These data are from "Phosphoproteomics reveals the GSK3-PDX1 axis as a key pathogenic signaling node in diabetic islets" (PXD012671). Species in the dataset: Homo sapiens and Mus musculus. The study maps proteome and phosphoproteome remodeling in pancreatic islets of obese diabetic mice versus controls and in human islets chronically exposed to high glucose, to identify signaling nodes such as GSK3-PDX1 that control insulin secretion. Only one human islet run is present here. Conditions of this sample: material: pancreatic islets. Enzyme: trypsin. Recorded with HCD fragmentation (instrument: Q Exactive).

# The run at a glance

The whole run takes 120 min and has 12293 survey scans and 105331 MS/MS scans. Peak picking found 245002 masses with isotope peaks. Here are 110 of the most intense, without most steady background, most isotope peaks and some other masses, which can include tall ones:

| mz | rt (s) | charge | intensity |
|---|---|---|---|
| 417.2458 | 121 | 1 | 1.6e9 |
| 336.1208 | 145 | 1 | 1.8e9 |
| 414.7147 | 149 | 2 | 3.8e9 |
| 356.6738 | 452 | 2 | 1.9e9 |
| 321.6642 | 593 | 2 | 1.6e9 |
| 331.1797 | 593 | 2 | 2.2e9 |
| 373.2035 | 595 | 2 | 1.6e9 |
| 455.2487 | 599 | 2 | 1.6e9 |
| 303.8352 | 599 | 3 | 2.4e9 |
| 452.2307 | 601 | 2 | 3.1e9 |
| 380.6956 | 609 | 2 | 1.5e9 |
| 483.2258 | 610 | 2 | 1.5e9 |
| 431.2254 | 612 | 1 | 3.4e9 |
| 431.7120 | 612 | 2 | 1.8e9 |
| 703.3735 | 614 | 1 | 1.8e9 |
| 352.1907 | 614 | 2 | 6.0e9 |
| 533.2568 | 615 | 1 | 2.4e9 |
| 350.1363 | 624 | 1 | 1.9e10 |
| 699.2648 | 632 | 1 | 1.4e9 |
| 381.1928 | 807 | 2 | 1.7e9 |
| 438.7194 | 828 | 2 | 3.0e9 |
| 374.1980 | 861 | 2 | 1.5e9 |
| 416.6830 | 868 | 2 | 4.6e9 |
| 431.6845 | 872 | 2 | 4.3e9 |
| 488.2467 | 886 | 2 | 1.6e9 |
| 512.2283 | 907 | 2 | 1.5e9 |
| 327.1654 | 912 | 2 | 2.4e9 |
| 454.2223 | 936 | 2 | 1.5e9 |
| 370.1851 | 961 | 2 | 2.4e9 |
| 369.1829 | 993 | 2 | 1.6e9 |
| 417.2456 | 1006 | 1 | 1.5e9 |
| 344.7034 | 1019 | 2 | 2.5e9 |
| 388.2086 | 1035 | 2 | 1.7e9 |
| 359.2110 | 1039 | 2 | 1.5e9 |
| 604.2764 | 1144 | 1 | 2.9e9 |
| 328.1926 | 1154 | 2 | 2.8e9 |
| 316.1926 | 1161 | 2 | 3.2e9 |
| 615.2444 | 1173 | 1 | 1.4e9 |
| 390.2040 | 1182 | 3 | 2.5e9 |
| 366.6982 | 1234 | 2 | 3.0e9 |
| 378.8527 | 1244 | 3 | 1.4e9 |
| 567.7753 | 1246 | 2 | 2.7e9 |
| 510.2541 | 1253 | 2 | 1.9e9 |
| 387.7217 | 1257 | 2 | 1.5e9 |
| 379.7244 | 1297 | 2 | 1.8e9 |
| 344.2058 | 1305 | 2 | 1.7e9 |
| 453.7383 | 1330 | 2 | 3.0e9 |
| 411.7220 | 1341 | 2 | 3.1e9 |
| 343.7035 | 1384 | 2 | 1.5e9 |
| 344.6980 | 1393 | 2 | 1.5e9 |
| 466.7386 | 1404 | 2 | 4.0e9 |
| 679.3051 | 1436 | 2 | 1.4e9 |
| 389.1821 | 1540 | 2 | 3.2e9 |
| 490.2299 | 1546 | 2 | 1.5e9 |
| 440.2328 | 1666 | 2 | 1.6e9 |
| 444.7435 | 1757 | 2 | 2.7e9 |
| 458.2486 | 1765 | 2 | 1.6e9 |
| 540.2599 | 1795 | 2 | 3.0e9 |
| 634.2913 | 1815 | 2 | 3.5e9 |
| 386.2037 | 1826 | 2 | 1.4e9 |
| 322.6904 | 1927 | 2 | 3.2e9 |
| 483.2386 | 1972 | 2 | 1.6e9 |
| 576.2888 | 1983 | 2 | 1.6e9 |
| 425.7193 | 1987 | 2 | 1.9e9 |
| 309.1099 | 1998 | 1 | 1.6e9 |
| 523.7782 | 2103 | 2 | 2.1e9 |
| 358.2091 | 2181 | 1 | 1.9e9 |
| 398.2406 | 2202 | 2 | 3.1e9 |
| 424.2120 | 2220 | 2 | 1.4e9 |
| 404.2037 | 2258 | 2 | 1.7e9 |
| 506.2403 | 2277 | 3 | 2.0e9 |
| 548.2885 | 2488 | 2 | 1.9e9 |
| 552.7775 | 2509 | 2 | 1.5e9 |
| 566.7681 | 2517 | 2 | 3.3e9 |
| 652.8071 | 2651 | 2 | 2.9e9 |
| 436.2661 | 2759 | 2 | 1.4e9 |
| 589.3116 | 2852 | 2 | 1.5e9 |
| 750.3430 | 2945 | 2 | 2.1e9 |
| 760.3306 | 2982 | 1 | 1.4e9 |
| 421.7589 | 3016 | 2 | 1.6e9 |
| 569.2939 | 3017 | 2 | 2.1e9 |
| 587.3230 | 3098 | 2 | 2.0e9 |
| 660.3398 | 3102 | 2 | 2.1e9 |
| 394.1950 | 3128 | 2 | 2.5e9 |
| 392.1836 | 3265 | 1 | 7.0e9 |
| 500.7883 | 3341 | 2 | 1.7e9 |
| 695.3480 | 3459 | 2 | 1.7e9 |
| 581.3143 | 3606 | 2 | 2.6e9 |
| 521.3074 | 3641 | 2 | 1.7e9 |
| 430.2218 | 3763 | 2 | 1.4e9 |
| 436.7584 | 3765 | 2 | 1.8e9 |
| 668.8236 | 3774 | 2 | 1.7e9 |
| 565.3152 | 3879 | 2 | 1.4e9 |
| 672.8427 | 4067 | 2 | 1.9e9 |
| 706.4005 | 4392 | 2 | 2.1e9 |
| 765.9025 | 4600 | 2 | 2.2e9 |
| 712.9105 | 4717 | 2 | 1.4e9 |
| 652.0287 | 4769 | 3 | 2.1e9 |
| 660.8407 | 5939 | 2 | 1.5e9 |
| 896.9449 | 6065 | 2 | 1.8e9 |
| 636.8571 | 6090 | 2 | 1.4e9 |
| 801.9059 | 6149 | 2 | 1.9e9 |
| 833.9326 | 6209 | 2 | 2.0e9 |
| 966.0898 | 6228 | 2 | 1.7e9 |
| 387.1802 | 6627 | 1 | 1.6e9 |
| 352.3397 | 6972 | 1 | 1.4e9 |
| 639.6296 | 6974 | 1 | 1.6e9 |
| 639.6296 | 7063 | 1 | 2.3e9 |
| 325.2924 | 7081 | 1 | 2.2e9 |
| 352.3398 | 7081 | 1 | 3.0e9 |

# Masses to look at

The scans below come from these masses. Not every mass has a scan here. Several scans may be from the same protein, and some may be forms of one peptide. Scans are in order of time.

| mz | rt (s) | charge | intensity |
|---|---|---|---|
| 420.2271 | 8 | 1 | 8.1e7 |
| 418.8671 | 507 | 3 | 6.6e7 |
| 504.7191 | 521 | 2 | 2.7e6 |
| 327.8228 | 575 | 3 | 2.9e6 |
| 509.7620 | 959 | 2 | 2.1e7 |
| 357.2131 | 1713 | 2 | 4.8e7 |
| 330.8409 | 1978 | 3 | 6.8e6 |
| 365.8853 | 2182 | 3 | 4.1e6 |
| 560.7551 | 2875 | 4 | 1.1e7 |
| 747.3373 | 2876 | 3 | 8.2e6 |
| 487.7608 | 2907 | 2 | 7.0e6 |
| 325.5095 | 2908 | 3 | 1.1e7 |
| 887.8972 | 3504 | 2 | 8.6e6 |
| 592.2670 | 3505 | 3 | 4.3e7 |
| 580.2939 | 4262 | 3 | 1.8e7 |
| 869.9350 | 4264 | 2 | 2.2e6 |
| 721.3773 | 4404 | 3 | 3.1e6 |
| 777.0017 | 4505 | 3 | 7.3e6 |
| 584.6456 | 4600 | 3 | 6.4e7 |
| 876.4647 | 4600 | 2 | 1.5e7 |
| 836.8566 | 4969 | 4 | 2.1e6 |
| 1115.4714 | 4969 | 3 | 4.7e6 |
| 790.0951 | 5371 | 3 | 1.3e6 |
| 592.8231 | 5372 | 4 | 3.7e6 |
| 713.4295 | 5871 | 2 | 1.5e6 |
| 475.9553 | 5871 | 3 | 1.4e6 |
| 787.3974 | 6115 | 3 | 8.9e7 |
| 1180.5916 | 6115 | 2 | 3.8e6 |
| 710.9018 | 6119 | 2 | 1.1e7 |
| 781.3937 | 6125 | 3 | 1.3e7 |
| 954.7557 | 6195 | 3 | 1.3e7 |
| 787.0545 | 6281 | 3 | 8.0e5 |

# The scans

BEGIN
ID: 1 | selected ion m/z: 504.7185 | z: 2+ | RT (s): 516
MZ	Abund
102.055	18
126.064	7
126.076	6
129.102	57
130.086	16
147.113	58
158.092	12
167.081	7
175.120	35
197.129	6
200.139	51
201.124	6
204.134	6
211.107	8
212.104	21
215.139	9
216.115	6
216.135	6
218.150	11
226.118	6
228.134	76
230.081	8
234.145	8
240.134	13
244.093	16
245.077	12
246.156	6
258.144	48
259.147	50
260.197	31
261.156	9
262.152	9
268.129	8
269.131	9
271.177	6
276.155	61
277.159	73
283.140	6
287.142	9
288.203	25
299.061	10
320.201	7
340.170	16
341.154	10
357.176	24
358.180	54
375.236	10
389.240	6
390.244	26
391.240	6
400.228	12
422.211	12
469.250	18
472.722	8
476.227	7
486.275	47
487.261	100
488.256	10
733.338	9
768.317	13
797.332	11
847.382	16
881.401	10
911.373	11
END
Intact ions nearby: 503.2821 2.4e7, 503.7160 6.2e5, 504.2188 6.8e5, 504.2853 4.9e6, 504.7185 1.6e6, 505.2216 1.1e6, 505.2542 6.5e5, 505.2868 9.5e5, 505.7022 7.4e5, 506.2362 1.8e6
Ions assigned:
mz,ion
147.113,y1 +K
234.145,y2 +S
797.332,y7
911.373,y8 +N
212.104,b2 +PN
283.140,b3 +A
129.102,y1-H2O
130.086,y1-NH3
216.135,y2-H2O
733.338,y7-CH4SO
847.382,y8-CH4SO
472.722,prec-CH4SO(2+)
102.055,imm. E
First choice: PNAEDM[Oxidation]TSK
Match probability: 0.75
Also possible: none found
Source protein: Protein arginine N-methyltransferase 1 (PRMT1, Q99873), if the peptide is right

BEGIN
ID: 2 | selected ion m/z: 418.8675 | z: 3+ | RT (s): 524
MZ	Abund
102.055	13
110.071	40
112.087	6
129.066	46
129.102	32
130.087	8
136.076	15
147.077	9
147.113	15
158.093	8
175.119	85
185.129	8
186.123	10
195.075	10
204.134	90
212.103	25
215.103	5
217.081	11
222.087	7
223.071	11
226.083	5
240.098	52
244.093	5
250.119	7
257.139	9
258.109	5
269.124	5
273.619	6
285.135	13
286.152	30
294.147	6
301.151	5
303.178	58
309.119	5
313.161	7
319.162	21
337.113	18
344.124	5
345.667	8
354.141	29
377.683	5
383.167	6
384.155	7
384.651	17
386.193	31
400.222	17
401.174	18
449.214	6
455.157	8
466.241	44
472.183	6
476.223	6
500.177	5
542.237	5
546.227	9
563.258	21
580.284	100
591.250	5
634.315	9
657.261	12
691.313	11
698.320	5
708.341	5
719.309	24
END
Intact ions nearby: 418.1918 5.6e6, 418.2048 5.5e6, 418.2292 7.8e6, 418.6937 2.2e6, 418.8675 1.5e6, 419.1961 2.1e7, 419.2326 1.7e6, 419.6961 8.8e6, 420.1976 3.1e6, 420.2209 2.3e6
Ions assigned: none made
First choice: unidentified

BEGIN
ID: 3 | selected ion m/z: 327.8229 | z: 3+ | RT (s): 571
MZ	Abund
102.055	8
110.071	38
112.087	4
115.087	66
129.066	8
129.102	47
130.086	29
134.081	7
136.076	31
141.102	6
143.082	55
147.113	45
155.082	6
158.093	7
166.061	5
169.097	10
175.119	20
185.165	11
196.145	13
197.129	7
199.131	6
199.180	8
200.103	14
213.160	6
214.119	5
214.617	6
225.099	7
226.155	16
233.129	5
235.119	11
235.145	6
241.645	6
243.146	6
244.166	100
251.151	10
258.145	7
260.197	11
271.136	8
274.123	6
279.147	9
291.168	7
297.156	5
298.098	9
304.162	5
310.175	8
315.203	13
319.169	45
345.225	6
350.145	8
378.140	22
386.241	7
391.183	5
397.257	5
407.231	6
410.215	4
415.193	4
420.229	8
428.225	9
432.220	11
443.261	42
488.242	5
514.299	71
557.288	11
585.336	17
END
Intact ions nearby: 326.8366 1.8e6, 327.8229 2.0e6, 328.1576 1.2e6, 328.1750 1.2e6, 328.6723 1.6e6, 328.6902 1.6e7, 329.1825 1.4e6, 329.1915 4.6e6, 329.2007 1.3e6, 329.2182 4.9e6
Ions assigned:
mz,ion
175.119,y1 +R
200.103,b2 +QA
271.136,b3 +A
158.093,y1-NH3
243.146,a3
112.087,imm. R-NH3
136.076,imm. Y
First choice: QAAQMYNR
Match probability: 0.35
Also possible: GKEMDC[Carbamidomethyl]LK as its M+1 isotope (prob. 0.05)
The fragments do not clearly separate these candidates.
Source protein: FRY like transcription coactivator (Fryl, F8VQ05, Mus musculus), if the peptide is right

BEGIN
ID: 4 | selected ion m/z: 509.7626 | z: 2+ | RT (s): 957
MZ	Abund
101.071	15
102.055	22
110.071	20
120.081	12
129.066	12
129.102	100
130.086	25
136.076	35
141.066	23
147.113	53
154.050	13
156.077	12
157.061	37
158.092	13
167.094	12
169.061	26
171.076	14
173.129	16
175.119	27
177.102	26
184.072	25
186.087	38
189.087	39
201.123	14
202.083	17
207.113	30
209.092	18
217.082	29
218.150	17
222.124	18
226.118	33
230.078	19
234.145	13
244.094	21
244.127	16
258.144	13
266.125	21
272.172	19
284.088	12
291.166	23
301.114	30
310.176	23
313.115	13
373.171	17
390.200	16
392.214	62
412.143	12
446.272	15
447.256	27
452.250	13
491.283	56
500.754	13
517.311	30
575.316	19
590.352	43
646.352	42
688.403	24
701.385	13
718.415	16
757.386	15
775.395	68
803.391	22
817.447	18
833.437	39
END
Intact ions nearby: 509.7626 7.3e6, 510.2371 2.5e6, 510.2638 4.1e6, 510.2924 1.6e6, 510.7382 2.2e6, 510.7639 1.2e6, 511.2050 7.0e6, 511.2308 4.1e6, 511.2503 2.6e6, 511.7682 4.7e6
Ions assigned:
mz,ion
175.119,y1 +R
446.272,y4 +AIS
517.311,y5 +A
646.352,y6 +E
775.395,y7 +E
452.250,y8(2+) +K
244.127,b2 +DK
373.171,b3 +E
158.092,y1-NH3
226.118,b2-H2O
500.754,prec-H2O(2+)
102.055,imm. E
First choice: DKEEAAISR
Match probability: 0.99
Also possible: none found
Source protein: Hamartin (TSC1, Q92574)

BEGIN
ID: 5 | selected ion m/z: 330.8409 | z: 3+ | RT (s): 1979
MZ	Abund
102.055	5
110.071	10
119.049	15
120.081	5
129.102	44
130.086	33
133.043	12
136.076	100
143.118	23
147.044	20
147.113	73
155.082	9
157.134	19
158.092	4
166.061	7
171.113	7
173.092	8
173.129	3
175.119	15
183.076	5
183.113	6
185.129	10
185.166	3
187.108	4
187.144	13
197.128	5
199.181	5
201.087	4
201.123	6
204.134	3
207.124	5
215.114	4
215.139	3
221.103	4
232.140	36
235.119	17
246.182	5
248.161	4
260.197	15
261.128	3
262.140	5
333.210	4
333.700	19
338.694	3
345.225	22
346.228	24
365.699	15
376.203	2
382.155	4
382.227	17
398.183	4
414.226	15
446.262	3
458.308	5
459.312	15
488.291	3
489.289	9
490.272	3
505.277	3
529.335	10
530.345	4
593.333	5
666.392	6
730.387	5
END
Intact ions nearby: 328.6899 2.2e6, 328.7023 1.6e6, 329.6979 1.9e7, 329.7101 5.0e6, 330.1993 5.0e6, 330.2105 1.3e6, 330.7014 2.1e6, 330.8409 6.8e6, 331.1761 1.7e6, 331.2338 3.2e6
Ions assigned:
mz,ion
147.113,y1 +K
246.182,y2 +V
333.210,y3 +S
593.333,y5 +M[Oxidation]L
730.387,y6 +H
365.699,y6(2+)
414.226,y7(2+) +P
261.128,b2 +YP
398.183,b3 +H
129.102,y1-H2O
130.086,y1-NH3
215.139,y4-NH3(2+)
529.335,y5-CH4SO
666.392,y6-CH4SO
333.700,y6-CH4SO(2+)
382.227,y7-CH4SO(2+)
382.155,int. PHM[Oxidation]
110.071,imm. H
136.076,imm. Y
First choice: YPHM[Oxidation]LSVK
Match probability: 0.99
Also possible: none found
Source protein: U6 snRNA-associated Sm-like protein LSm2 (LSM2, Q9Y333)

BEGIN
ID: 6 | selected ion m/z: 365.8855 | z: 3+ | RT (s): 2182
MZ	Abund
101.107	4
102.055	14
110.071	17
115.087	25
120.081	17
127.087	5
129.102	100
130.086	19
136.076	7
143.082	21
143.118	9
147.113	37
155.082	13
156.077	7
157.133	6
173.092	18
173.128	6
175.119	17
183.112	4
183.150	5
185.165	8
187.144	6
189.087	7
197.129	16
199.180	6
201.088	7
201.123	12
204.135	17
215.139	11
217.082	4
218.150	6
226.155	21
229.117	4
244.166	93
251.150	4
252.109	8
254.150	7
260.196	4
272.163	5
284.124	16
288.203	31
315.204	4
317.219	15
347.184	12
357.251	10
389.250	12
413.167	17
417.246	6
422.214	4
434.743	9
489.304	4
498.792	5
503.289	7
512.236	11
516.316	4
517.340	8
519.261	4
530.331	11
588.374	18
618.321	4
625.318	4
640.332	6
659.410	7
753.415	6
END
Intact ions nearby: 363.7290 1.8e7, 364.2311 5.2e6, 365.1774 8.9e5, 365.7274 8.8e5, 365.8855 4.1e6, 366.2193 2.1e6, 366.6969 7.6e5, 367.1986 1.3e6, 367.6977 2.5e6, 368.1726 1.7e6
Ions assigned:
mz,ion
147.113,y1 +K
244.166,y2 +P
357.251,y3 +I
434.743,y8(2+)
498.792,y9(2+) +K
640.332,b6
129.102,y1-H2O
130.086,y1-NH3
226.155,y2-H2O
753.415,y7-H2O
183.112,b4-NH3(2+)
284.124,int. PGE
413.167,int. PGEE
512.236,int. PGEEV
625.318,int. PGEEVI
101.107,imm. K
102.055,imm. E
First choice: VKPGEEVIPK
Match probability: 0.99
Also possible: none found
Source protein: Aldo-keto reductase family 1 member C1 (AKR1C1, Q04828) (or a close relative)

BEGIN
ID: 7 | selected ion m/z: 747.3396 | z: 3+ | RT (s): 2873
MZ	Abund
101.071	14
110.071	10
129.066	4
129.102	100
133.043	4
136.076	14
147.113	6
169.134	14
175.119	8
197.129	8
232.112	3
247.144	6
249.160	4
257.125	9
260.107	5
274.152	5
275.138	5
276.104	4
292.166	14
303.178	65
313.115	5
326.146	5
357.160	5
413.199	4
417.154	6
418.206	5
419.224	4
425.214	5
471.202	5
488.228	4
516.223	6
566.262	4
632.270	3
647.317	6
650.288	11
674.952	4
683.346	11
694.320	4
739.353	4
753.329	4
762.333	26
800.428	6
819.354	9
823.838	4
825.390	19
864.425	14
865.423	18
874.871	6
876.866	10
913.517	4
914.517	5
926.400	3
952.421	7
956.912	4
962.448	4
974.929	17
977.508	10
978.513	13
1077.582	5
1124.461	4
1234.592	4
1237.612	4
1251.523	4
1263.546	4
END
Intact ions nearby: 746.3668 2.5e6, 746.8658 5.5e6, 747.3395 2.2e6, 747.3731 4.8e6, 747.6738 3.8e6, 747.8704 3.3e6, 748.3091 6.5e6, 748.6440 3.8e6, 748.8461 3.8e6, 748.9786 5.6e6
Ions assigned:
mz,ion
175.119,y1 +R
303.178,y2 +Q
418.206,y3 +N[Deamidated]
825.390,y6 +PYF
413.199,y6(2+)
962.448,y7 +H
1251.523,y9 +EC[Carbamidomethyl]
876.866,y13(2+)
926.400,y14(2+) +V
974.929,y15(2+) +P
650.288,y15(3+)
292.166,b2 +YK
275.138,b2-NH3
357.160,int. PVC[Carbamidomethyl]
471.202,int. PVC[Carbamidomethyl]N
101.071,imm. Q
110.071,imm. H
133.043,imm. C(cam)
136.076,imm. Y
First choice: YKPVC[Carbamidomethyl]NQVEC[Carbamidomethyl]HPYFN[Deamidated]QR
Match probability: 0.98
Also possible: none found
Source protein: Aldo-keto reductase family 1 member C1 (AKR1C1, Q04828) (or a close relative)

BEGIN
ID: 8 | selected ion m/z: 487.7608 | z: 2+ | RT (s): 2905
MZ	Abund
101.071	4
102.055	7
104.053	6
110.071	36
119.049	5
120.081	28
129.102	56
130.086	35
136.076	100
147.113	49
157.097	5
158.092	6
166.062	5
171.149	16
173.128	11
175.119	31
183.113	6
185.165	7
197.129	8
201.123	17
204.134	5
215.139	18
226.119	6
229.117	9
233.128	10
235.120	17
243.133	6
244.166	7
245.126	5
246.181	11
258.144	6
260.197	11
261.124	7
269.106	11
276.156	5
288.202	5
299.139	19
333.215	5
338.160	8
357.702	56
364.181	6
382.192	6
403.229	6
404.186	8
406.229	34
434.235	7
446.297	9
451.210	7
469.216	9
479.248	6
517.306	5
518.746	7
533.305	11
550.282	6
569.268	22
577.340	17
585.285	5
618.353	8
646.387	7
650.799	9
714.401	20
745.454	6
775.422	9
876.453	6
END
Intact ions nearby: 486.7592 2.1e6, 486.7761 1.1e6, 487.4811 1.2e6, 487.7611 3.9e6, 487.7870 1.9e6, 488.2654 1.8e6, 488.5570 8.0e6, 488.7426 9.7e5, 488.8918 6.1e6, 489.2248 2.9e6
Compared with scan 5, this peptide measures about 15.99 Da lighter. Shared peaks include scan 5's b2, y1, y2 and y3. Shifted by that mass, divided by the ion's charge: scan 5's y5 to 577.340, y6 to 714.401, y6(2+) to 357.702, y7(2+) to 406.229.
Ions assigned:
mz,ion
147.113,y1 +K
246.181,y2 +V
333.215,y3 +S
446.297,y4 +L
577.340,y5 +M
714.401,y6 +H
357.702,y6(2+)
406.229,y7(2+) +P
261.124,b2 +YP
129.102,y1-H2O
130.086,y1-NH3
215.139,y4-NH3(2+)
233.128,a2
479.248,prec-NH3(2+)
173.128,int. LS-CO
183.113,int. LS-H2O
201.123,int. LS
235.120,int. PH
269.106,int. HM
382.192,int. HML
104.053,imm. M
110.071,imm. H
136.076,imm. Y
First choice: YPHMLSVK
Match probability: 0.99
Also possible: none found
Source protein: U6 snRNA-associated Sm-like protein LSm2 (LSM2, Q9Y333)
Probably mixed in: EVVIVSATR [z=2] - y1 175.119, b2 229.117, y4 434.235, y5 533.305, y6 646.387, y7 745.454

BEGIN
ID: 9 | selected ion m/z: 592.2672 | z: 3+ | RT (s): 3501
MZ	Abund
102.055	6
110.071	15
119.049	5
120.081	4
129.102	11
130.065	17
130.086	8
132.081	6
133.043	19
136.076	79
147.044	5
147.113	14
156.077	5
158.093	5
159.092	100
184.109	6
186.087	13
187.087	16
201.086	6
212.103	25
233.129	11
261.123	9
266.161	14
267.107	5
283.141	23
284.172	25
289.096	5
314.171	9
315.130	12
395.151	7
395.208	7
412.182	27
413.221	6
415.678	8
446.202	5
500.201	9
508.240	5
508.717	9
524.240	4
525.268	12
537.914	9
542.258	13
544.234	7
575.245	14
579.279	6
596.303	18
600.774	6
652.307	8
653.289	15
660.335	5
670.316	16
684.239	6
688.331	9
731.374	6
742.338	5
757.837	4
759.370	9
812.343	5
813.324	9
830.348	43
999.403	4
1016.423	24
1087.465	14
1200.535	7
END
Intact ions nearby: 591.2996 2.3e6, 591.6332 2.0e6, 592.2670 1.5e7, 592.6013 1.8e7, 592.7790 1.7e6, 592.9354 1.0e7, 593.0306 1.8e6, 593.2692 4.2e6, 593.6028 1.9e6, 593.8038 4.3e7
Ions assigned:
mz,ion
147.113,y1 +K
284.172,y2 +H
542.258,y4 +EE
670.316,y5 +Q
830.348,y6 +C[Carbamidomethyl]
415.678,y6(2+)
1016.423,y7 +W
508.717,y7(2+)
1087.465,y8 +A
544.234,y8(2+)
1200.535,y9 +L
600.774,y9(2+)
757.837,y12(2+) +NAE
537.914,y13(3+) +P
261.123,b2 +YP
446.202,b4 +NA
575.245,b5 +E
688.331,b6 +L
759.370,b7 +A
129.102,y1-H2O
130.086,y1-NH3
266.161,y2-H2O
395.208,y3-H2O
524.240,y4-H2O
652.307,y5-H2O
653.289,y5-NH3
812.343,y6-H2O
813.324,y6-NH3
999.403,y7-NH3
500.201,y7-NH3(2+)
742.338,b7-NH3
233.129,a2
660.335,a6
731.374,a7
158.093,int. NA-CO
184.109,int. PN-CO
186.087,int. NA
201.086,int. AE
212.103,int. PN
267.107,int. EH
283.141,int. PNA
289.096,int. C[Carbamidomethyl]Q
314.171,int. AEL
315.130,int. NAE
412.182,int. PNAE
525.268,int. PNAEL
596.303,int. PNAELA
102.055,imm. E
110.071,imm. H
133.043,imm. C(cam)
136.076,imm. Y
159.092,imm. W
First choice: YPNAELAWC[Carbamidomethyl]QEEHK
Match probability: 0.99
Also possible: none found
Source protein: 2-oxoglutarate dehydrogenase complex component E1 (OGDH, Q02218)

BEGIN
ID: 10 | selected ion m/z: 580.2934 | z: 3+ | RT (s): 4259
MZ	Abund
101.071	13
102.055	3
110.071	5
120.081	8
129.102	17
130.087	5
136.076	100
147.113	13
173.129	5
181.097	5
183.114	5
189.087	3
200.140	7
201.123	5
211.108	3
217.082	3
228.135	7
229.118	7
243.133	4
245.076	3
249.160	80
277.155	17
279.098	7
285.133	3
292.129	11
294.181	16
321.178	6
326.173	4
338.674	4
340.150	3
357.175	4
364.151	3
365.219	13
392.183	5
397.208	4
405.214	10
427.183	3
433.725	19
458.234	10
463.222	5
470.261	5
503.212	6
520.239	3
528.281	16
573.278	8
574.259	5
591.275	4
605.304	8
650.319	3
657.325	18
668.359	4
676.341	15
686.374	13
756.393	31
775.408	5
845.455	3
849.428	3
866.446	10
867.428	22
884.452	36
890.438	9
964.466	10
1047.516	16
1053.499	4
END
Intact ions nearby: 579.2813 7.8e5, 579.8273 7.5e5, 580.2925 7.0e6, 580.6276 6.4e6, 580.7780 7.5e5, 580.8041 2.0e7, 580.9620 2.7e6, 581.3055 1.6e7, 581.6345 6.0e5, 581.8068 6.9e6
Ions assigned:
mz,ion
147.113,y1 +K
321.178,y3 +SS
458.234,y4 +H
605.304,y5 +F
676.341,y6 +A
338.674,y6(2+)
775.408,y7 +V
890.438,y8 +D
1053.499,y9 +Y
686.374,b6
849.428,b7 +Y
964.466,b8 +D
129.102,y1-H2O
130.087,y1-NH3
668.359,b6-H2O
392.183,int. IYD
102.055,imm. E
110.071,imm. H
120.081,imm. F
136.076,imm. Y
First choice: KLDESIYDVAFHSSK
Match probability: 0.99
Also possible: none found
Source protein: Striatin-3 (STRN3, Q13033)

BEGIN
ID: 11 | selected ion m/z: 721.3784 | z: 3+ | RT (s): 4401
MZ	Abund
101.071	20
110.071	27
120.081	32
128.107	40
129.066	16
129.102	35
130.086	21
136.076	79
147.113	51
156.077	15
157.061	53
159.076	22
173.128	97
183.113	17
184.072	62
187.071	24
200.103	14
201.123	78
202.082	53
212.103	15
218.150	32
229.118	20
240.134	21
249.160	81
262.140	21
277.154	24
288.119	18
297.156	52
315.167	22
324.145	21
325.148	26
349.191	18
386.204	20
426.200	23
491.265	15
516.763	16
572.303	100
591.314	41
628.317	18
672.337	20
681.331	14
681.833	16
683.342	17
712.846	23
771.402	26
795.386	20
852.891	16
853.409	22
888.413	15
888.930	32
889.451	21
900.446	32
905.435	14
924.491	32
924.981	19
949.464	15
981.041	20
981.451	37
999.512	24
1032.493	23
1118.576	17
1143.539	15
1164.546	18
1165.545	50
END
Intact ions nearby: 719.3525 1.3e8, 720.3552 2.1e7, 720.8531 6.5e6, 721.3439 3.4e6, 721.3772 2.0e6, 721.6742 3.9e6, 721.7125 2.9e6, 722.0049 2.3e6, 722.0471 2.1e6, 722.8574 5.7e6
Ions assigned:
mz,ion
147.113,y1 +K
262.140,y2 +D
572.303,y5 +PNV
771.402,y7 +AQ
900.446,y8 +E
999.512,y9 +V
924.491,y18(2+)
202.082,b2 +[Carbamidomethyl]-GS
315.167,b3 +L
386.204,b4 +A
129.102,y1-H2O
130.086,y1-NH3
683.342,y6-NH3
591.314,y11-H2O(2+)
184.072,b2-H2O
297.156,b3-H2O
516.763,b11-H2O(2+)
426.200,int. EAQP
101.071,imm. Q
110.071,imm. H
First choice: [Carbamidomethyl]-GSLAAVAHAQSLVEAQPNVDK
Match probability: 0.40
Also possible: none found
Source protein: 2-oxoglutarate dehydrogenase complex component E1 (OGDH, Q02218), if the peptide is right

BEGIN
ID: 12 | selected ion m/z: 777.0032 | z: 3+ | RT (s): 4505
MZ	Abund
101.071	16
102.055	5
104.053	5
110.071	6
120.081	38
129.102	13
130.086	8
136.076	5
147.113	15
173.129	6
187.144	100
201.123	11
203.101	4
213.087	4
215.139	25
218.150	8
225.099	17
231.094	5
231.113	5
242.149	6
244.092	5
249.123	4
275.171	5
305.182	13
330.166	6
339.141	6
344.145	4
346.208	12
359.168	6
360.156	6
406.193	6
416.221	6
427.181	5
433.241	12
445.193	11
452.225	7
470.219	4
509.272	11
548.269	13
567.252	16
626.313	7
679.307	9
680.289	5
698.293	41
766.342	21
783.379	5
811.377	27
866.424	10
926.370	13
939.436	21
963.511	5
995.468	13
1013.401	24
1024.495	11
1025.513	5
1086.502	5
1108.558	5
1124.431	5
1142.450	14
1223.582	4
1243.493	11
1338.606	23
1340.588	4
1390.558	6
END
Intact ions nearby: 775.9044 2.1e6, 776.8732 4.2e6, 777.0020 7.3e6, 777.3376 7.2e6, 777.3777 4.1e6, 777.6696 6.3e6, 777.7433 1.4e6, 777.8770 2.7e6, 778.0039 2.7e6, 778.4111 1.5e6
Ions assigned:
mz,ion
147.113,y1 +K
218.150,y2 +A
305.182,y3 +S
433.241,y4 +Q
548.269,y5 +D
679.307,y6 +M
766.342,y7 +S
926.370,y8 +C[Carbamidomethyl]
1013.401,y9 +S
1142.450,y10 +E
1243.493,y11 +T
1390.558,y12 +F
225.099,b2 +SH
339.141,b3 +N
452.225,b4 +L
567.252,b5 +D
698.293,b6 +M
811.377,b7 +I
406.193,b7(2+)
939.436,b8 +Q
470.219,b8(2+)
1086.502,b9 +F
129.102,y1-H2O
130.086,y1-NH3
201.123,y2-NH3
1124.431,y10-H2O
680.289,b6-H2O
783.379,a7
231.113,int. FT-H2O
242.149,int. IQ
244.092,int. DQ
249.123,int. FT
360.156,int. LDM
101.071,imm. Q
102.055,imm. E
104.053,imm. M
110.071,imm. H
120.081,imm. F
First choice: SHNLDMIQFTESC[Carbamidomethyl]SMDQSAK
Match probability: 0.99
Also possible: none found
Source protein: Cathepsin E (CTSE, P14091)

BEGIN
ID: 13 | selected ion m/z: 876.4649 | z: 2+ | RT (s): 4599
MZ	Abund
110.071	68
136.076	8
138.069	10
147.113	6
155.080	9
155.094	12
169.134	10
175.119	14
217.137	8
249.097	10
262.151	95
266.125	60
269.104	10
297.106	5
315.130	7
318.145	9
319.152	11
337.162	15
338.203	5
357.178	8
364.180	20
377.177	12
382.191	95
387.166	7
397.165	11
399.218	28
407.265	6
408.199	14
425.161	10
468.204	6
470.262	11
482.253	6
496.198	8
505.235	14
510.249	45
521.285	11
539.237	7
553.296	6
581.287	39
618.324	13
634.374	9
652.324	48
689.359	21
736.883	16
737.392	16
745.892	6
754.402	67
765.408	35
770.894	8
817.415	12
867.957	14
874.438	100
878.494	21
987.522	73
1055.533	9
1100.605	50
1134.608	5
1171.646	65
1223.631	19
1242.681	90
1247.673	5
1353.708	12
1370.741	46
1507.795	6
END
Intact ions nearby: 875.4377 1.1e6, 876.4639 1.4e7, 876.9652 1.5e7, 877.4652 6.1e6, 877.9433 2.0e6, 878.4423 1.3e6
Ions assigned:
mz,ion
175.119,y1 +R
262.151,y2 +S
377.177,y3 +D
505.235,y4 +Q
618.324,y5 +L
689.359,y6 +A
817.415,y7 +Q
874.438,y8 +G
987.522,y9 +L
1100.605,y10 +L
1171.646,y11 +A
1242.681,y12 +A
1370.741,y13 +Q
1507.795,y14 +H
754.402,y14(2+)
382.191,b3 +LMH
510.249,b4 +Q
581.287,b5 +A
652.324,b6 +A
765.408,b7 +L
878.494,b8 +L
1134.608,b11 +GQA
745.892,b14(2+) +LQD
1353.708,y13-NH3
364.180,b3-H2O
736.883,b14-H2O(2+)
217.137,a2
482.253,a4
867.957,prec-NH3(2+)
266.125,int. HQ
269.104,int. MH
337.162,int. HQA
357.178,int. LQD
397.165,int. MHQ
408.199,int. HQAA
468.204,int. MHQA
110.071,imm. H
First choice: LMHQAALLGQALQDSR
Match probability: 0.99
Also possible: none found
Source protein: Thioredoxin reductase 1, cytoplasmic (TXNRD1, Q16881)

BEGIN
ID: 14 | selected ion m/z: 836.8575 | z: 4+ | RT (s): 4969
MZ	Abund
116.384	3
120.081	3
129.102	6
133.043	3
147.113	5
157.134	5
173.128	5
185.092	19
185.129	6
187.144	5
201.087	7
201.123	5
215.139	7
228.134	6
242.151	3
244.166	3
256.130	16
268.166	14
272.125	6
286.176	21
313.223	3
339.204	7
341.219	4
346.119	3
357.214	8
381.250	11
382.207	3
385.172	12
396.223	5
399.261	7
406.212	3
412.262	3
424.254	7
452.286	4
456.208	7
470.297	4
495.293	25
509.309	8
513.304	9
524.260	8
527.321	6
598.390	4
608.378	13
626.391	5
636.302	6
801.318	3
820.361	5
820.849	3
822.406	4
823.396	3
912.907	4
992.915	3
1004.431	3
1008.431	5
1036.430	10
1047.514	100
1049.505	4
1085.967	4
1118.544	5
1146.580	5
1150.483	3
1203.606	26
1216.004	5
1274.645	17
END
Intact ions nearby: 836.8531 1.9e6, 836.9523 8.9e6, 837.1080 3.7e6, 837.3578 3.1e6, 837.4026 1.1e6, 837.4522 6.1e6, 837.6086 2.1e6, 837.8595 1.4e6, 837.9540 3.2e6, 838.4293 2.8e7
Ions assigned:
mz,ion
147.113,y1 +K
1008.431,y9
820.361,y15(2+)
912.907,y17(2+) +GQ
992.915,y18(2+) +C[Carbamidomethyl]
1036.430,y19(2+) +S
1085.967,y20(2+) +V
1150.483,y21(2+) +E
1216.004,y22(2+) +M
185.092,b2 +[Acetyl]-AA
256.130,b3 +A
385.172,b4 +E
456.208,b5 +A
801.318,b8 +ANC[Carbamidomethyl]
129.102,y1-H2O
1004.431,y19-CH4SO(2+)
228.134,a3
272.125,int. AAE
346.119,int. ANC[Carbamidomethyl]
133.043,imm. C(cam)
First choice: [Acetyl]-AAAEAANC[Carbamidomethyl]IMEVSC[Carbamidomethyl]GQAESSEKPNAEDM[Oxidation]TSK
Match probability: 0.90
Also possible: none found
Source protein: a variant or close relative of Protein arginine N-methyltransferase 1 (PRMT1, Q99873)
Probably mixed in: AITIAGVPQSVTEC[Carbamidomethyl]VK [z=2] - b2 185.129, b3 286.176, b4 399.261, y3 406.212, b5 470.297, b6 527.321, b7 626.391, y5 636.302, y7 822.406, y9 1047.514, y10 1146.580, y11 1203.606, y12 1274.645

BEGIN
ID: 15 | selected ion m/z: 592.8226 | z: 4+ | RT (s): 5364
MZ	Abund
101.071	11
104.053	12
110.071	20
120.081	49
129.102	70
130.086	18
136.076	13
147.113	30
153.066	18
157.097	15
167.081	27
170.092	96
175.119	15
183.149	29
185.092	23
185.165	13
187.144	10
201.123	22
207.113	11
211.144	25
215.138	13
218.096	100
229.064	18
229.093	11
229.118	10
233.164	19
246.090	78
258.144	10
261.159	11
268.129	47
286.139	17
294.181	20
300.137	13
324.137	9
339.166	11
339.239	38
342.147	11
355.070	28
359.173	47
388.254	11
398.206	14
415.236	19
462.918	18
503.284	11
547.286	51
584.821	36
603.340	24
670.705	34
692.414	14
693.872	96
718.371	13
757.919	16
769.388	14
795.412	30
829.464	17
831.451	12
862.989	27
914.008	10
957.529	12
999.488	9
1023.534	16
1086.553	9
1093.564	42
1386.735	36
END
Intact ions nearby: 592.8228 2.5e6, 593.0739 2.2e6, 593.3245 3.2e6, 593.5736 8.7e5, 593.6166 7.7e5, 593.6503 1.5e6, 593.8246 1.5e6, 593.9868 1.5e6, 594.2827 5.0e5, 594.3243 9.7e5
Ions assigned:
mz,ion
147.113,y1 +K
388.254,y3 +IQ
503.284,y4 +D
769.388,y6 +HE
1093.564,y9 +PNL
547.286,y9(2+)
1386.735,y12 +PPV
693.872,y12(2+)
462.918,y12(3+)
757.919,y13(2+) +K
862.989,y15(2+) +PL
670.705,y18(3+) +PST
246.090,b2 +NM
359.173,b3 +L
129.102,y1-H2O
130.086,y1-NH3
258.144,y2-NH3
229.064,b2-NH3
342.147,b3-NH3
218.096,a2
157.097,int. PS-CO
167.081,int. PS-H2O
183.149,int. LP-CO
185.092,int. PS
201.123,int. DI-CO
211.144,int. LP
229.118,int. DI
268.129,int. PST-H2O
286.139,int. PST
294.181,int. PPV
339.239,int. PLK
101.071,imm. Q
104.053,imm. M
110.071,imm. H
First choice: NMLPSTPLKPPVPNLHEDIQK
Match probability: 0.99
Also possible: none found
Source protein: Protein transport protein Sec24A (SEC24A, O95486)

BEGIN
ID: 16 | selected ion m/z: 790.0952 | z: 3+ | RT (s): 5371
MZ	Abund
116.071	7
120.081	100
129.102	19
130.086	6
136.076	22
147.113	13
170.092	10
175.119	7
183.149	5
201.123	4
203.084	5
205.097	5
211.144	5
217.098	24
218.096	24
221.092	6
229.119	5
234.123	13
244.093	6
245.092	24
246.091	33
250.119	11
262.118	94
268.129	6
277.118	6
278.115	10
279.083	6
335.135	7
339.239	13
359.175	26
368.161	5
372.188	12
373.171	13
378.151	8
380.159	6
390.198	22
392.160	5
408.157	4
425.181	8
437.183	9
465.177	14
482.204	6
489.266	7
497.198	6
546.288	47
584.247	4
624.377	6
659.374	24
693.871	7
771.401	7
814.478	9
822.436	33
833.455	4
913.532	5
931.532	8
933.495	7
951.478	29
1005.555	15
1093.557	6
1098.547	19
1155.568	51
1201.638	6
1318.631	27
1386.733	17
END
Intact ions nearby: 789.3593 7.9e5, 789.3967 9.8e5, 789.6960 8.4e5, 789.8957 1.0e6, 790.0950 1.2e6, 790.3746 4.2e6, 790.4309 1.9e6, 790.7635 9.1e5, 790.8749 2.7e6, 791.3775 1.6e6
The same neutral mass as scan 15, in a different charge state and at about the same time. Recurring here: that scan's b2, b3, y1, y9, y12 and y12(2+).
Ions assigned:
mz,ion
147.113,y1 +K
1093.557,y9
1386.733,y12 +PPV
693.871,y12(2+)
1005.555,y18(2+)
246.091,b2 +NM
359.175,b3 +L
933.495,b17(2+)
129.102,y1-H2O
130.086,y1-NH3
218.096,a2
First choice: NMLPSTPLKPPVPNLHEDIQK
Match probability: 0.90
Also possible: none found
Source protein: Protein transport protein Sec24A (SEC24A, O95486)

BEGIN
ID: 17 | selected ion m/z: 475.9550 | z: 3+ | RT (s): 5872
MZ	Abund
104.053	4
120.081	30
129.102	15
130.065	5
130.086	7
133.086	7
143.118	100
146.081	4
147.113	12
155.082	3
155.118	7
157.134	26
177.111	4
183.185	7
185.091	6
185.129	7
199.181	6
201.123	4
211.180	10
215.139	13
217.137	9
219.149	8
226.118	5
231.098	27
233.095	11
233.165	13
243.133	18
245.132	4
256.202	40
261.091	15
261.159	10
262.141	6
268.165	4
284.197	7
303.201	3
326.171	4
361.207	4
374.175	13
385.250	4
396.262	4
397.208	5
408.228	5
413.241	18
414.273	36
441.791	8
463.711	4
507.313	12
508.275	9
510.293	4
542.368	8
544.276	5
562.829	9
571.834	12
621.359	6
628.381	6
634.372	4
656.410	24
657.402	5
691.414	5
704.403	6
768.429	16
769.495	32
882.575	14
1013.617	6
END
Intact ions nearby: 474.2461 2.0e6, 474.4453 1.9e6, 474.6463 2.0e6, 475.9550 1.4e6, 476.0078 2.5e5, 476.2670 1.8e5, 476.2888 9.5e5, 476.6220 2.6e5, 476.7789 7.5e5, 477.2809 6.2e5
Ions assigned:
mz,ion
147.113,y1 +K
414.273,y4 +PGL
542.368,y5 +K
656.410,y6 +N
769.495,y7 +L
385.250,y7(2+)
882.575,y8 +I
441.791,y8(2+)
1013.617,y9 +M
507.313,y9(2+)
571.834,y10(2+) +E
628.381,y11(2+) +L
284.197,b2 +[Carbamidomethyl]-LL
413.241,b3 +E
544.276,b4 +M
129.102,y1-H2O
130.086,y1-NH3
396.262,y4-H2O
562.829,y10-H2O(2+)
143.118,a1
256.202,a2
155.082,int. PG
215.139,int. LE-CO
217.137,int. MI-CO
233.095,int. EM-CO
243.133,int. LE
245.132,int. MI
261.091,int. EM
268.165,int. PGL
374.175,int. LEM
104.053,imm. M
First choice: [Carbamidomethyl]-LLEMILNKPGLK
Match probability: 0.85
Also possible: none found
Source protein: Aldo-keto reductase family 1 member C2 (AKR1C2, P52895)

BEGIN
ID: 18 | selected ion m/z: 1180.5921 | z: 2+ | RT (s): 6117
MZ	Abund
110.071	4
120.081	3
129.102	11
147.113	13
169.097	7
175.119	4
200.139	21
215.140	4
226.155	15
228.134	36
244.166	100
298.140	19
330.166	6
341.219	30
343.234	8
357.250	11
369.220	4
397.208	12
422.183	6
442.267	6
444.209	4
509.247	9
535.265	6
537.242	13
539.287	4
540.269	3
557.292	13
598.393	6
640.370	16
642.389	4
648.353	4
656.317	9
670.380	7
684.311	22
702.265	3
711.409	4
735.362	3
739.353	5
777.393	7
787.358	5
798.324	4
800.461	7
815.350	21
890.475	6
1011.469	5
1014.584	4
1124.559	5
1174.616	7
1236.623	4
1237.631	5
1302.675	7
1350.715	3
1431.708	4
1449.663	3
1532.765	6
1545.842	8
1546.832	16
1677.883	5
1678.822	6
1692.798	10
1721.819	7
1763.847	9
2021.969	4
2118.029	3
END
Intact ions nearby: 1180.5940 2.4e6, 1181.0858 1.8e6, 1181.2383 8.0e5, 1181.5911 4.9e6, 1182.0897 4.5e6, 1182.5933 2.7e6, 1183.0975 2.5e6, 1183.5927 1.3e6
Ions assigned:
mz,ion
147.113,y1 +K
244.166,y2 +P
343.234,y3 +V
640.370,y6 +PAE
711.409,y7 +A
1236.623,y12
1545.842,y15 +PVL
228.134,b2 +LN
537.242,b5 +DGH
684.311,b6 +F
815.350,b7 +M
1011.469,b9 +PV
1124.559,b10 +L
129.102,y1-H2O
226.155,y2-H2O
798.324,b7-NH3
656.317,b12-NH3(2+)
200.139,a2
509.247,a5
787.358,a7
169.097,int. AP
298.140,int. PAE
397.208,int. PAEV
110.071,imm. H
120.081,imm. F
1237.631,y12+i
First choice: LNDGHFMPVLGFGTYAPAEVPK
Match probability: 0.99
Also possible: none found
Source protein: Aldo-keto reductase family 1 member C1 (AKR1C1, Q04828) (or a close relative)

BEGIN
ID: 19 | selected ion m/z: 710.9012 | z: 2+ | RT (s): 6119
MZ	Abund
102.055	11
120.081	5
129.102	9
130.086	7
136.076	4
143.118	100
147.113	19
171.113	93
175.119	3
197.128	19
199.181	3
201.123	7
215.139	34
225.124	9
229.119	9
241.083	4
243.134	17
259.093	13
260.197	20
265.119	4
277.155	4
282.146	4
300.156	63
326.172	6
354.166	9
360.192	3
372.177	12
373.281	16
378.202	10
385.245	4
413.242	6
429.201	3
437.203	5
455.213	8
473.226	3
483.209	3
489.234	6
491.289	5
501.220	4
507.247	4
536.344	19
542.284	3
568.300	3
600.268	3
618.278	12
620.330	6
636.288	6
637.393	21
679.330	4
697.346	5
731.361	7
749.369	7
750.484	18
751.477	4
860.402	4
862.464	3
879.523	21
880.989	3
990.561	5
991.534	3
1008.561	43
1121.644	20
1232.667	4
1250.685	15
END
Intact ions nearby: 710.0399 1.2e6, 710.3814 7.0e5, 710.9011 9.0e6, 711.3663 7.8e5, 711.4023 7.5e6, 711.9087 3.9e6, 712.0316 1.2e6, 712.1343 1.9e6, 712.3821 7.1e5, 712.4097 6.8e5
Ions assigned:
mz,ion
147.113,y1 +K
260.197,y2 +I
373.281,y3 +I
536.344,y4 +Y
637.393,y5 +T
750.484,y6 +L
879.523,y7 +E
1008.561,y8 +E
1121.644,y9 +I
1250.685,y10 +E
171.113,b2 +AV
300.156,b3 +E
413.242,b4 +I
542.284,b5 +E
129.102,y1-H2O
130.086,y1-NH3
990.561,y8-H2O
991.534,y8-NH3
1232.667,y10-H2O
282.146,b3-H2O
143.118,a2
385.245,a4
197.128,int. LT-H2O
201.123,int. VE-CO
215.139,int. LT
225.124,int. EI-H2O
229.119,int. VE
241.083,int. EE-H2O
243.134,int. EI
259.093,int. EE
265.119,int. TY
277.155,int. YI
354.166,int. EIE-H2O
360.192,int. LTY-H2O
372.177,int. EIE
378.202,int. LTY
473.226,int. EELT
491.289,int. LTYI
501.220,int. EIEE
507.247,int. ELTY
102.055,imm. E
136.076,imm. Y
First choice: AVEIEELTYIIK
Match probability: 0.99
Also possible: none found
Source protein: Syntaxin-5 (STX5, Q13190)

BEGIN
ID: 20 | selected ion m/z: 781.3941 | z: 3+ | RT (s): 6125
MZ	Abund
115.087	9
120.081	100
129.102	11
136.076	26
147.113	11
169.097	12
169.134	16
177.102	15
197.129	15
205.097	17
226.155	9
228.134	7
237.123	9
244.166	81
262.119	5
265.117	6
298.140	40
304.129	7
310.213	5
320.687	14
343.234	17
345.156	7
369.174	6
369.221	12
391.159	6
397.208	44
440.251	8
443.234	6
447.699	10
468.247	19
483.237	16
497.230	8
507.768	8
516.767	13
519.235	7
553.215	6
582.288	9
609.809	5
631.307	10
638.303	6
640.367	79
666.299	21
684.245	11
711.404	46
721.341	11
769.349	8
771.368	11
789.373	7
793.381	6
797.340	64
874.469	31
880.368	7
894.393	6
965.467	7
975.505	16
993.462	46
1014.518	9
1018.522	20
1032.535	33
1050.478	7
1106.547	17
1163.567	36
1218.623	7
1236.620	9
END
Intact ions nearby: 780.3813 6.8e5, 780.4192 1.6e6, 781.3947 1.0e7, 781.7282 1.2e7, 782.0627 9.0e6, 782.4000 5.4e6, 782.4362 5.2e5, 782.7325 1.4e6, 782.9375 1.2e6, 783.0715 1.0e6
Compared with scan 18, this peptide measures about 18.01 Da lighter. The peaks in common include scan 18's b2, y1, y2, y3, y6, y7 and y12. Shifted by that mass: that scan's b5 to 519.235, b6 to 666.299, b7 to 797.340, b9 to 993.462, b10 to 1106.547.
Ions assigned:
mz,ion
147.113,y1 +K
244.166,y2 +P
343.234,y3 +V
640.367,y6 +PAE
320.687,y6(2+)
711.404,y7 +A
874.469,y8 +Y
1032.535,y10 +GT
516.767,y10(2+)
1236.620,y12 +GF
228.134,b2 +LN
519.235,b5 +D[Dehydrated]GH
666.299,b6 +F
797.340,b7 +M
894.393,b8 +P
447.699,b8(2+)
993.462,b9 +V
497.230,b9(2+)
1106.547,b10 +L
1163.567,b11 +G
582.288,b11(2+)
129.102,y1-H2O
226.155,y2-H2O
1014.518,y10-H2O
507.768,y10-H2O(2+)
1218.623,y12-H2O
609.809,y12-H2O(2+)
638.303,a6
769.349,a7
965.467,a9
169.097,int. AP
169.134,int. PV-CO
177.102,int. GF-CO
197.129,int. PV
205.097,int. GF
237.123,int. TY-CO
262.119,int. GFG
265.117,int. TY
298.140,int. PAE
310.213,int. PVL
369.174,int. APAE
397.208,int. PAEV
120.081,imm. F
136.076,imm. Y
First choice: LND[Dehydrated]GHFMPVLGFGTYAPAEVPK
Match probability: 0.85
Also possible: none found
Source protein: Aldo-keto reductase family 1 member C1 (AKR1C1, Q04828) (or a close relative)

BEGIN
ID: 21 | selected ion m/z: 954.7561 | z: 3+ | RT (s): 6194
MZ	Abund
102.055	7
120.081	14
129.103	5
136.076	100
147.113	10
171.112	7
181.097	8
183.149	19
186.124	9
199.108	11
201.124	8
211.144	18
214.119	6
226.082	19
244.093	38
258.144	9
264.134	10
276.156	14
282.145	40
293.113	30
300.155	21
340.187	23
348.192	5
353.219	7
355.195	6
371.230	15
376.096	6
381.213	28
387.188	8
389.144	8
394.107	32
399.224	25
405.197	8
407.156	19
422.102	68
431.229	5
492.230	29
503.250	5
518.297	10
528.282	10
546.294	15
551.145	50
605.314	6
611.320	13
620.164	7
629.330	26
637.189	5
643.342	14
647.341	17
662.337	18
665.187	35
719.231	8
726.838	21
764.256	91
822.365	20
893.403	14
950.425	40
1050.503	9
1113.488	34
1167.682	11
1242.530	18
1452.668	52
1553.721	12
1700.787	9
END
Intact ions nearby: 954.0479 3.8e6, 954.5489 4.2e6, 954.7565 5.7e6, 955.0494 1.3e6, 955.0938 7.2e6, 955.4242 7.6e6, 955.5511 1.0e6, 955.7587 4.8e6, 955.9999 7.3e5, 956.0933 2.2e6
Ions assigned:
mz,ion
147.113,y1 +K
276.156,y2 +E
405.197,y3 +E
492.230,y4 +S
605.314,y5 +L
662.337,y6 +G
822.365,y7 +C[Carbamidomethyl]
893.403,y8 +A
950.425,y9 +G
1113.488,y10 +Y
1242.530,y11 +E
1452.668,y13 +PL
726.838,y13(2+)
1553.721,y14 +T
1700.787,y15 +F
422.102,b3 +C[Pyro-carbamidomethyl]DY
551.145,b4 +E
665.187,b5 +N
764.256,b6 +V
129.103,y1-H2O
258.144,y2-H2O
387.188,y3-H2O
394.107,a3
637.189,a5
171.112,int. GL
181.097,int. PT-H2O
183.149,int. PL-CO
186.124,int. NV-CO
199.108,int. PT
201.124,int. TV
211.144,int. PL
214.119,int. NV
226.082,int. EN-H2O
244.093,int. EN
282.145,int. PTT-H2O
293.113,int. YE
300.155,int. PTT
340.187,int. PLE
348.192,int. TVF
389.144,int. YEN-H2O
399.224,int. VPTT
407.156,int. YEN
503.250,int. PLEY
546.294,int. PTTVF
647.341,int. PTTVFT
102.055,imm. E
120.081,imm. F
136.076,imm. Y
First choice: C[Pyro-carbamidomethyl]DYENVPTTVFTPLEYGAC[Carbamidomethyl]GLSEEK
Match probability: 0.70
Also possible: none found
Source protein: Thioredoxin reductase 1, cytoplasmic (TXNRD1, Q16881), if the peptide is right

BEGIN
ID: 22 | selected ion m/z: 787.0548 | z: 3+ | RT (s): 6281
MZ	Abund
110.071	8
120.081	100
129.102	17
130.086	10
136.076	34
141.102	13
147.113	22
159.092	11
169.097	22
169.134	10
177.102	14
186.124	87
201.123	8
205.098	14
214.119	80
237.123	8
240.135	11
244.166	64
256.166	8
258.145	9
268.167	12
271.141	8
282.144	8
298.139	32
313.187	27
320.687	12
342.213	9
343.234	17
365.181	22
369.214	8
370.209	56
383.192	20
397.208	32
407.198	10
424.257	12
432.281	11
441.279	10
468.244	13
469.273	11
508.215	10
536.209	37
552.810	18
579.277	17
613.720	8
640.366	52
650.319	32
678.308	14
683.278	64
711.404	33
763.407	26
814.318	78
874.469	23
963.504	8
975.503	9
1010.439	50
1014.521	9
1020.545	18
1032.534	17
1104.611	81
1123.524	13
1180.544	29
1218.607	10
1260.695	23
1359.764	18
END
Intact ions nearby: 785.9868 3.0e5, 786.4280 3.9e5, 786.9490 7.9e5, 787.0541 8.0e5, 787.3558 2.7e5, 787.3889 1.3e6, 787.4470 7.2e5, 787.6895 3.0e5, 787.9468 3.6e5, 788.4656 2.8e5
Against scan 18, this peptide measures about 1.03 Da lighter. Shared peaks include that scan's y1, y2, y3, y6 and y7. Moved by the same mass: scan 18's b5 to 536.209, b6 to 683.278, b7 to 814.318, b9 to 1010.439, b10 to 1123.524.
Ions assigned:
mz,ion
147.113,y1 +K
244.166,y2 +P
343.234,y3 +V
640.366,y6 +PAE
320.687,y6(2+)
711.404,y7 +A
874.469,y8 +Y
1032.534,y10 +GT
536.209,b5
683.278,b6 +F
814.318,b7 +M
1010.439,b9 +PV
1123.524,b10 +L
1180.544,b11 +G
129.102,y1-H2O
130.086,y1-NH3
1014.521,y10-H2O
1218.607,y12-H2O
298.139,a3
508.215,a5
141.102,int. AP-CO
169.097,int. AP
177.102,int. GF-CO
205.098,int. GF
240.135,int. APA
397.208,int. PAEV
110.071,imm. H
120.081,imm. F
136.076,imm. Y
First choice: LN[Ammonia-loss]DGH[Oxidation]FMPVLGFGTYAPAEVPK
Match probability: 0.75
Also possible: none found
Source protein: Aldo-keto reductase family 1 member C1 (AKR1C1, Q04828) (or a close relative), if the peptide is right

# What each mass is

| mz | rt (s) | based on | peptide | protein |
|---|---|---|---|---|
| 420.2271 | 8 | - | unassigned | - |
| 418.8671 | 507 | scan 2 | unassigned | - |
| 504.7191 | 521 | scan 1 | PNAEDM[Oxidation]TSK (uncertain) | PRMT1, if the peptide is right |
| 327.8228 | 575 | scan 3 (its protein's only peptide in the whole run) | QAAQMYNR (only a guess) | Fryl, if the peptide is right (rests on one peptide) |
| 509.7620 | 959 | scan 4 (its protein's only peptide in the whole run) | DKEEAAISR | TSC1 (rests on one peptide) |
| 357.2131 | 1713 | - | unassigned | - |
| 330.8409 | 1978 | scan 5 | YPHM[Oxidation]LSVK | LSM2 |
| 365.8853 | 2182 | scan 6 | VKPGEEVIPK | AKR1C1 (or a close relative) |
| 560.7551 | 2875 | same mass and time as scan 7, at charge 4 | YKPVC[Carbamidomethyl]NQVEC[Carbamidomethyl]HPYFN[Deamidated]QR | AKR1C1 (or a close relative) |
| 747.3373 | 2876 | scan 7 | YKPVC[Carbamidomethyl]NQVEC[Carbamidomethyl]HPYFN[Deamidated]QR | AKR1C1 (or a close relative) |
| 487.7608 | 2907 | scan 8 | YPHMLSVK | LSM2 |
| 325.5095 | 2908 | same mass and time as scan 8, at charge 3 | YPHMLSVK | LSM2 |
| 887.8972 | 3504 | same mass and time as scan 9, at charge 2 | YPNAELAWC[Carbamidomethyl]QEEHK | OGDH |
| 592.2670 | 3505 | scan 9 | YPNAELAWC[Carbamidomethyl]QEEHK | OGDH |
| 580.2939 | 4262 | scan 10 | KLDESIYDVAFHSSK | STRN3 |
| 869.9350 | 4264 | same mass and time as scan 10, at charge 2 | KLDESIYDVAFHSSK | STRN3 |
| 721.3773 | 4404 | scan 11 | [Carbamidomethyl]-GSLAAVAHAQSLVEAQPNVDK (only a guess) | OGDH, if the peptide is right |
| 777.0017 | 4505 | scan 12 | SHNLDMIQFTESC[Carbamidomethyl]SMDQSAK | CTSE |
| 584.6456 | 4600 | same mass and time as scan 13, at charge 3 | LMHQAALLGQALQDSR | TXNRD1 |
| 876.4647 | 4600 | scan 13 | LMHQAALLGQALQDSR | TXNRD1 |
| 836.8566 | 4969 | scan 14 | [Acetyl]-AAAEAANC[Carbamidomethyl]IMEVSC[Carbamidomethyl]GQAESSEKPNAEDM[Oxidation]TSK | a variant or close relative of PRMT1 |
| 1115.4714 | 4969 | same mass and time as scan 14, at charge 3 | [Acetyl]-AAAEAANC[Carbamidomethyl]IMEVSC[Carbamidomethyl]GQAESSEKPNAEDM[Oxidation]TSK | a variant or close relative of PRMT1 |
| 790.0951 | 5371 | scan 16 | NMLPSTPLKPPVPNLHEDIQK | SEC24A |
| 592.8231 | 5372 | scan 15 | NMLPSTPLKPPVPNLHEDIQK | SEC24A |
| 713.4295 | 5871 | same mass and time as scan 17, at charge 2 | [Carbamidomethyl]-LLEMILNKPGLK | AKR1C2 |
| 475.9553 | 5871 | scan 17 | [Carbamidomethyl]-LLEMILNKPGLK | AKR1C2 |
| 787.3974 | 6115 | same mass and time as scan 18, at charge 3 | LNDGHFMPVLGFGTYAPAEVPK | AKR1C1 (or a close relative) |
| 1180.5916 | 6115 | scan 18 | LNDGHFMPVLGFGTYAPAEVPK | AKR1C1 (or a close relative) |
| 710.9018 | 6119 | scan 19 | AVEIEELTYIIK | STX5 |
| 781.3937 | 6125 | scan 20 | LND[Dehydrated]GHFMPVLGFGTYAPAEVPK | AKR1C1 (or a close relative) |
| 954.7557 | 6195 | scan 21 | C[Pyro-carbamidomethyl]DYENVPTTVFTPLEYGAC[Carbamidomethyl]GLSEEK (uncertain) | TXNRD1, if the peptide is right |
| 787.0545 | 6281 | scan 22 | LN[Ammonia-loss]DGH[Oxidation]FMPVLGFGTYAPAEVPK (uncertain) | AKR1C1 (or a close relative), if the peptide is right |

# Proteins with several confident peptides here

- Scans 6, 7, 18 and 20: 3 peptides of Aldo-keto reductase family 1 member C1 (AKR1C1, Q04828). These scans cover residues 10-31, 122-131 and 184-200 of its 323 residues. Each could also come from a close relative. Scan 22 may belong here too.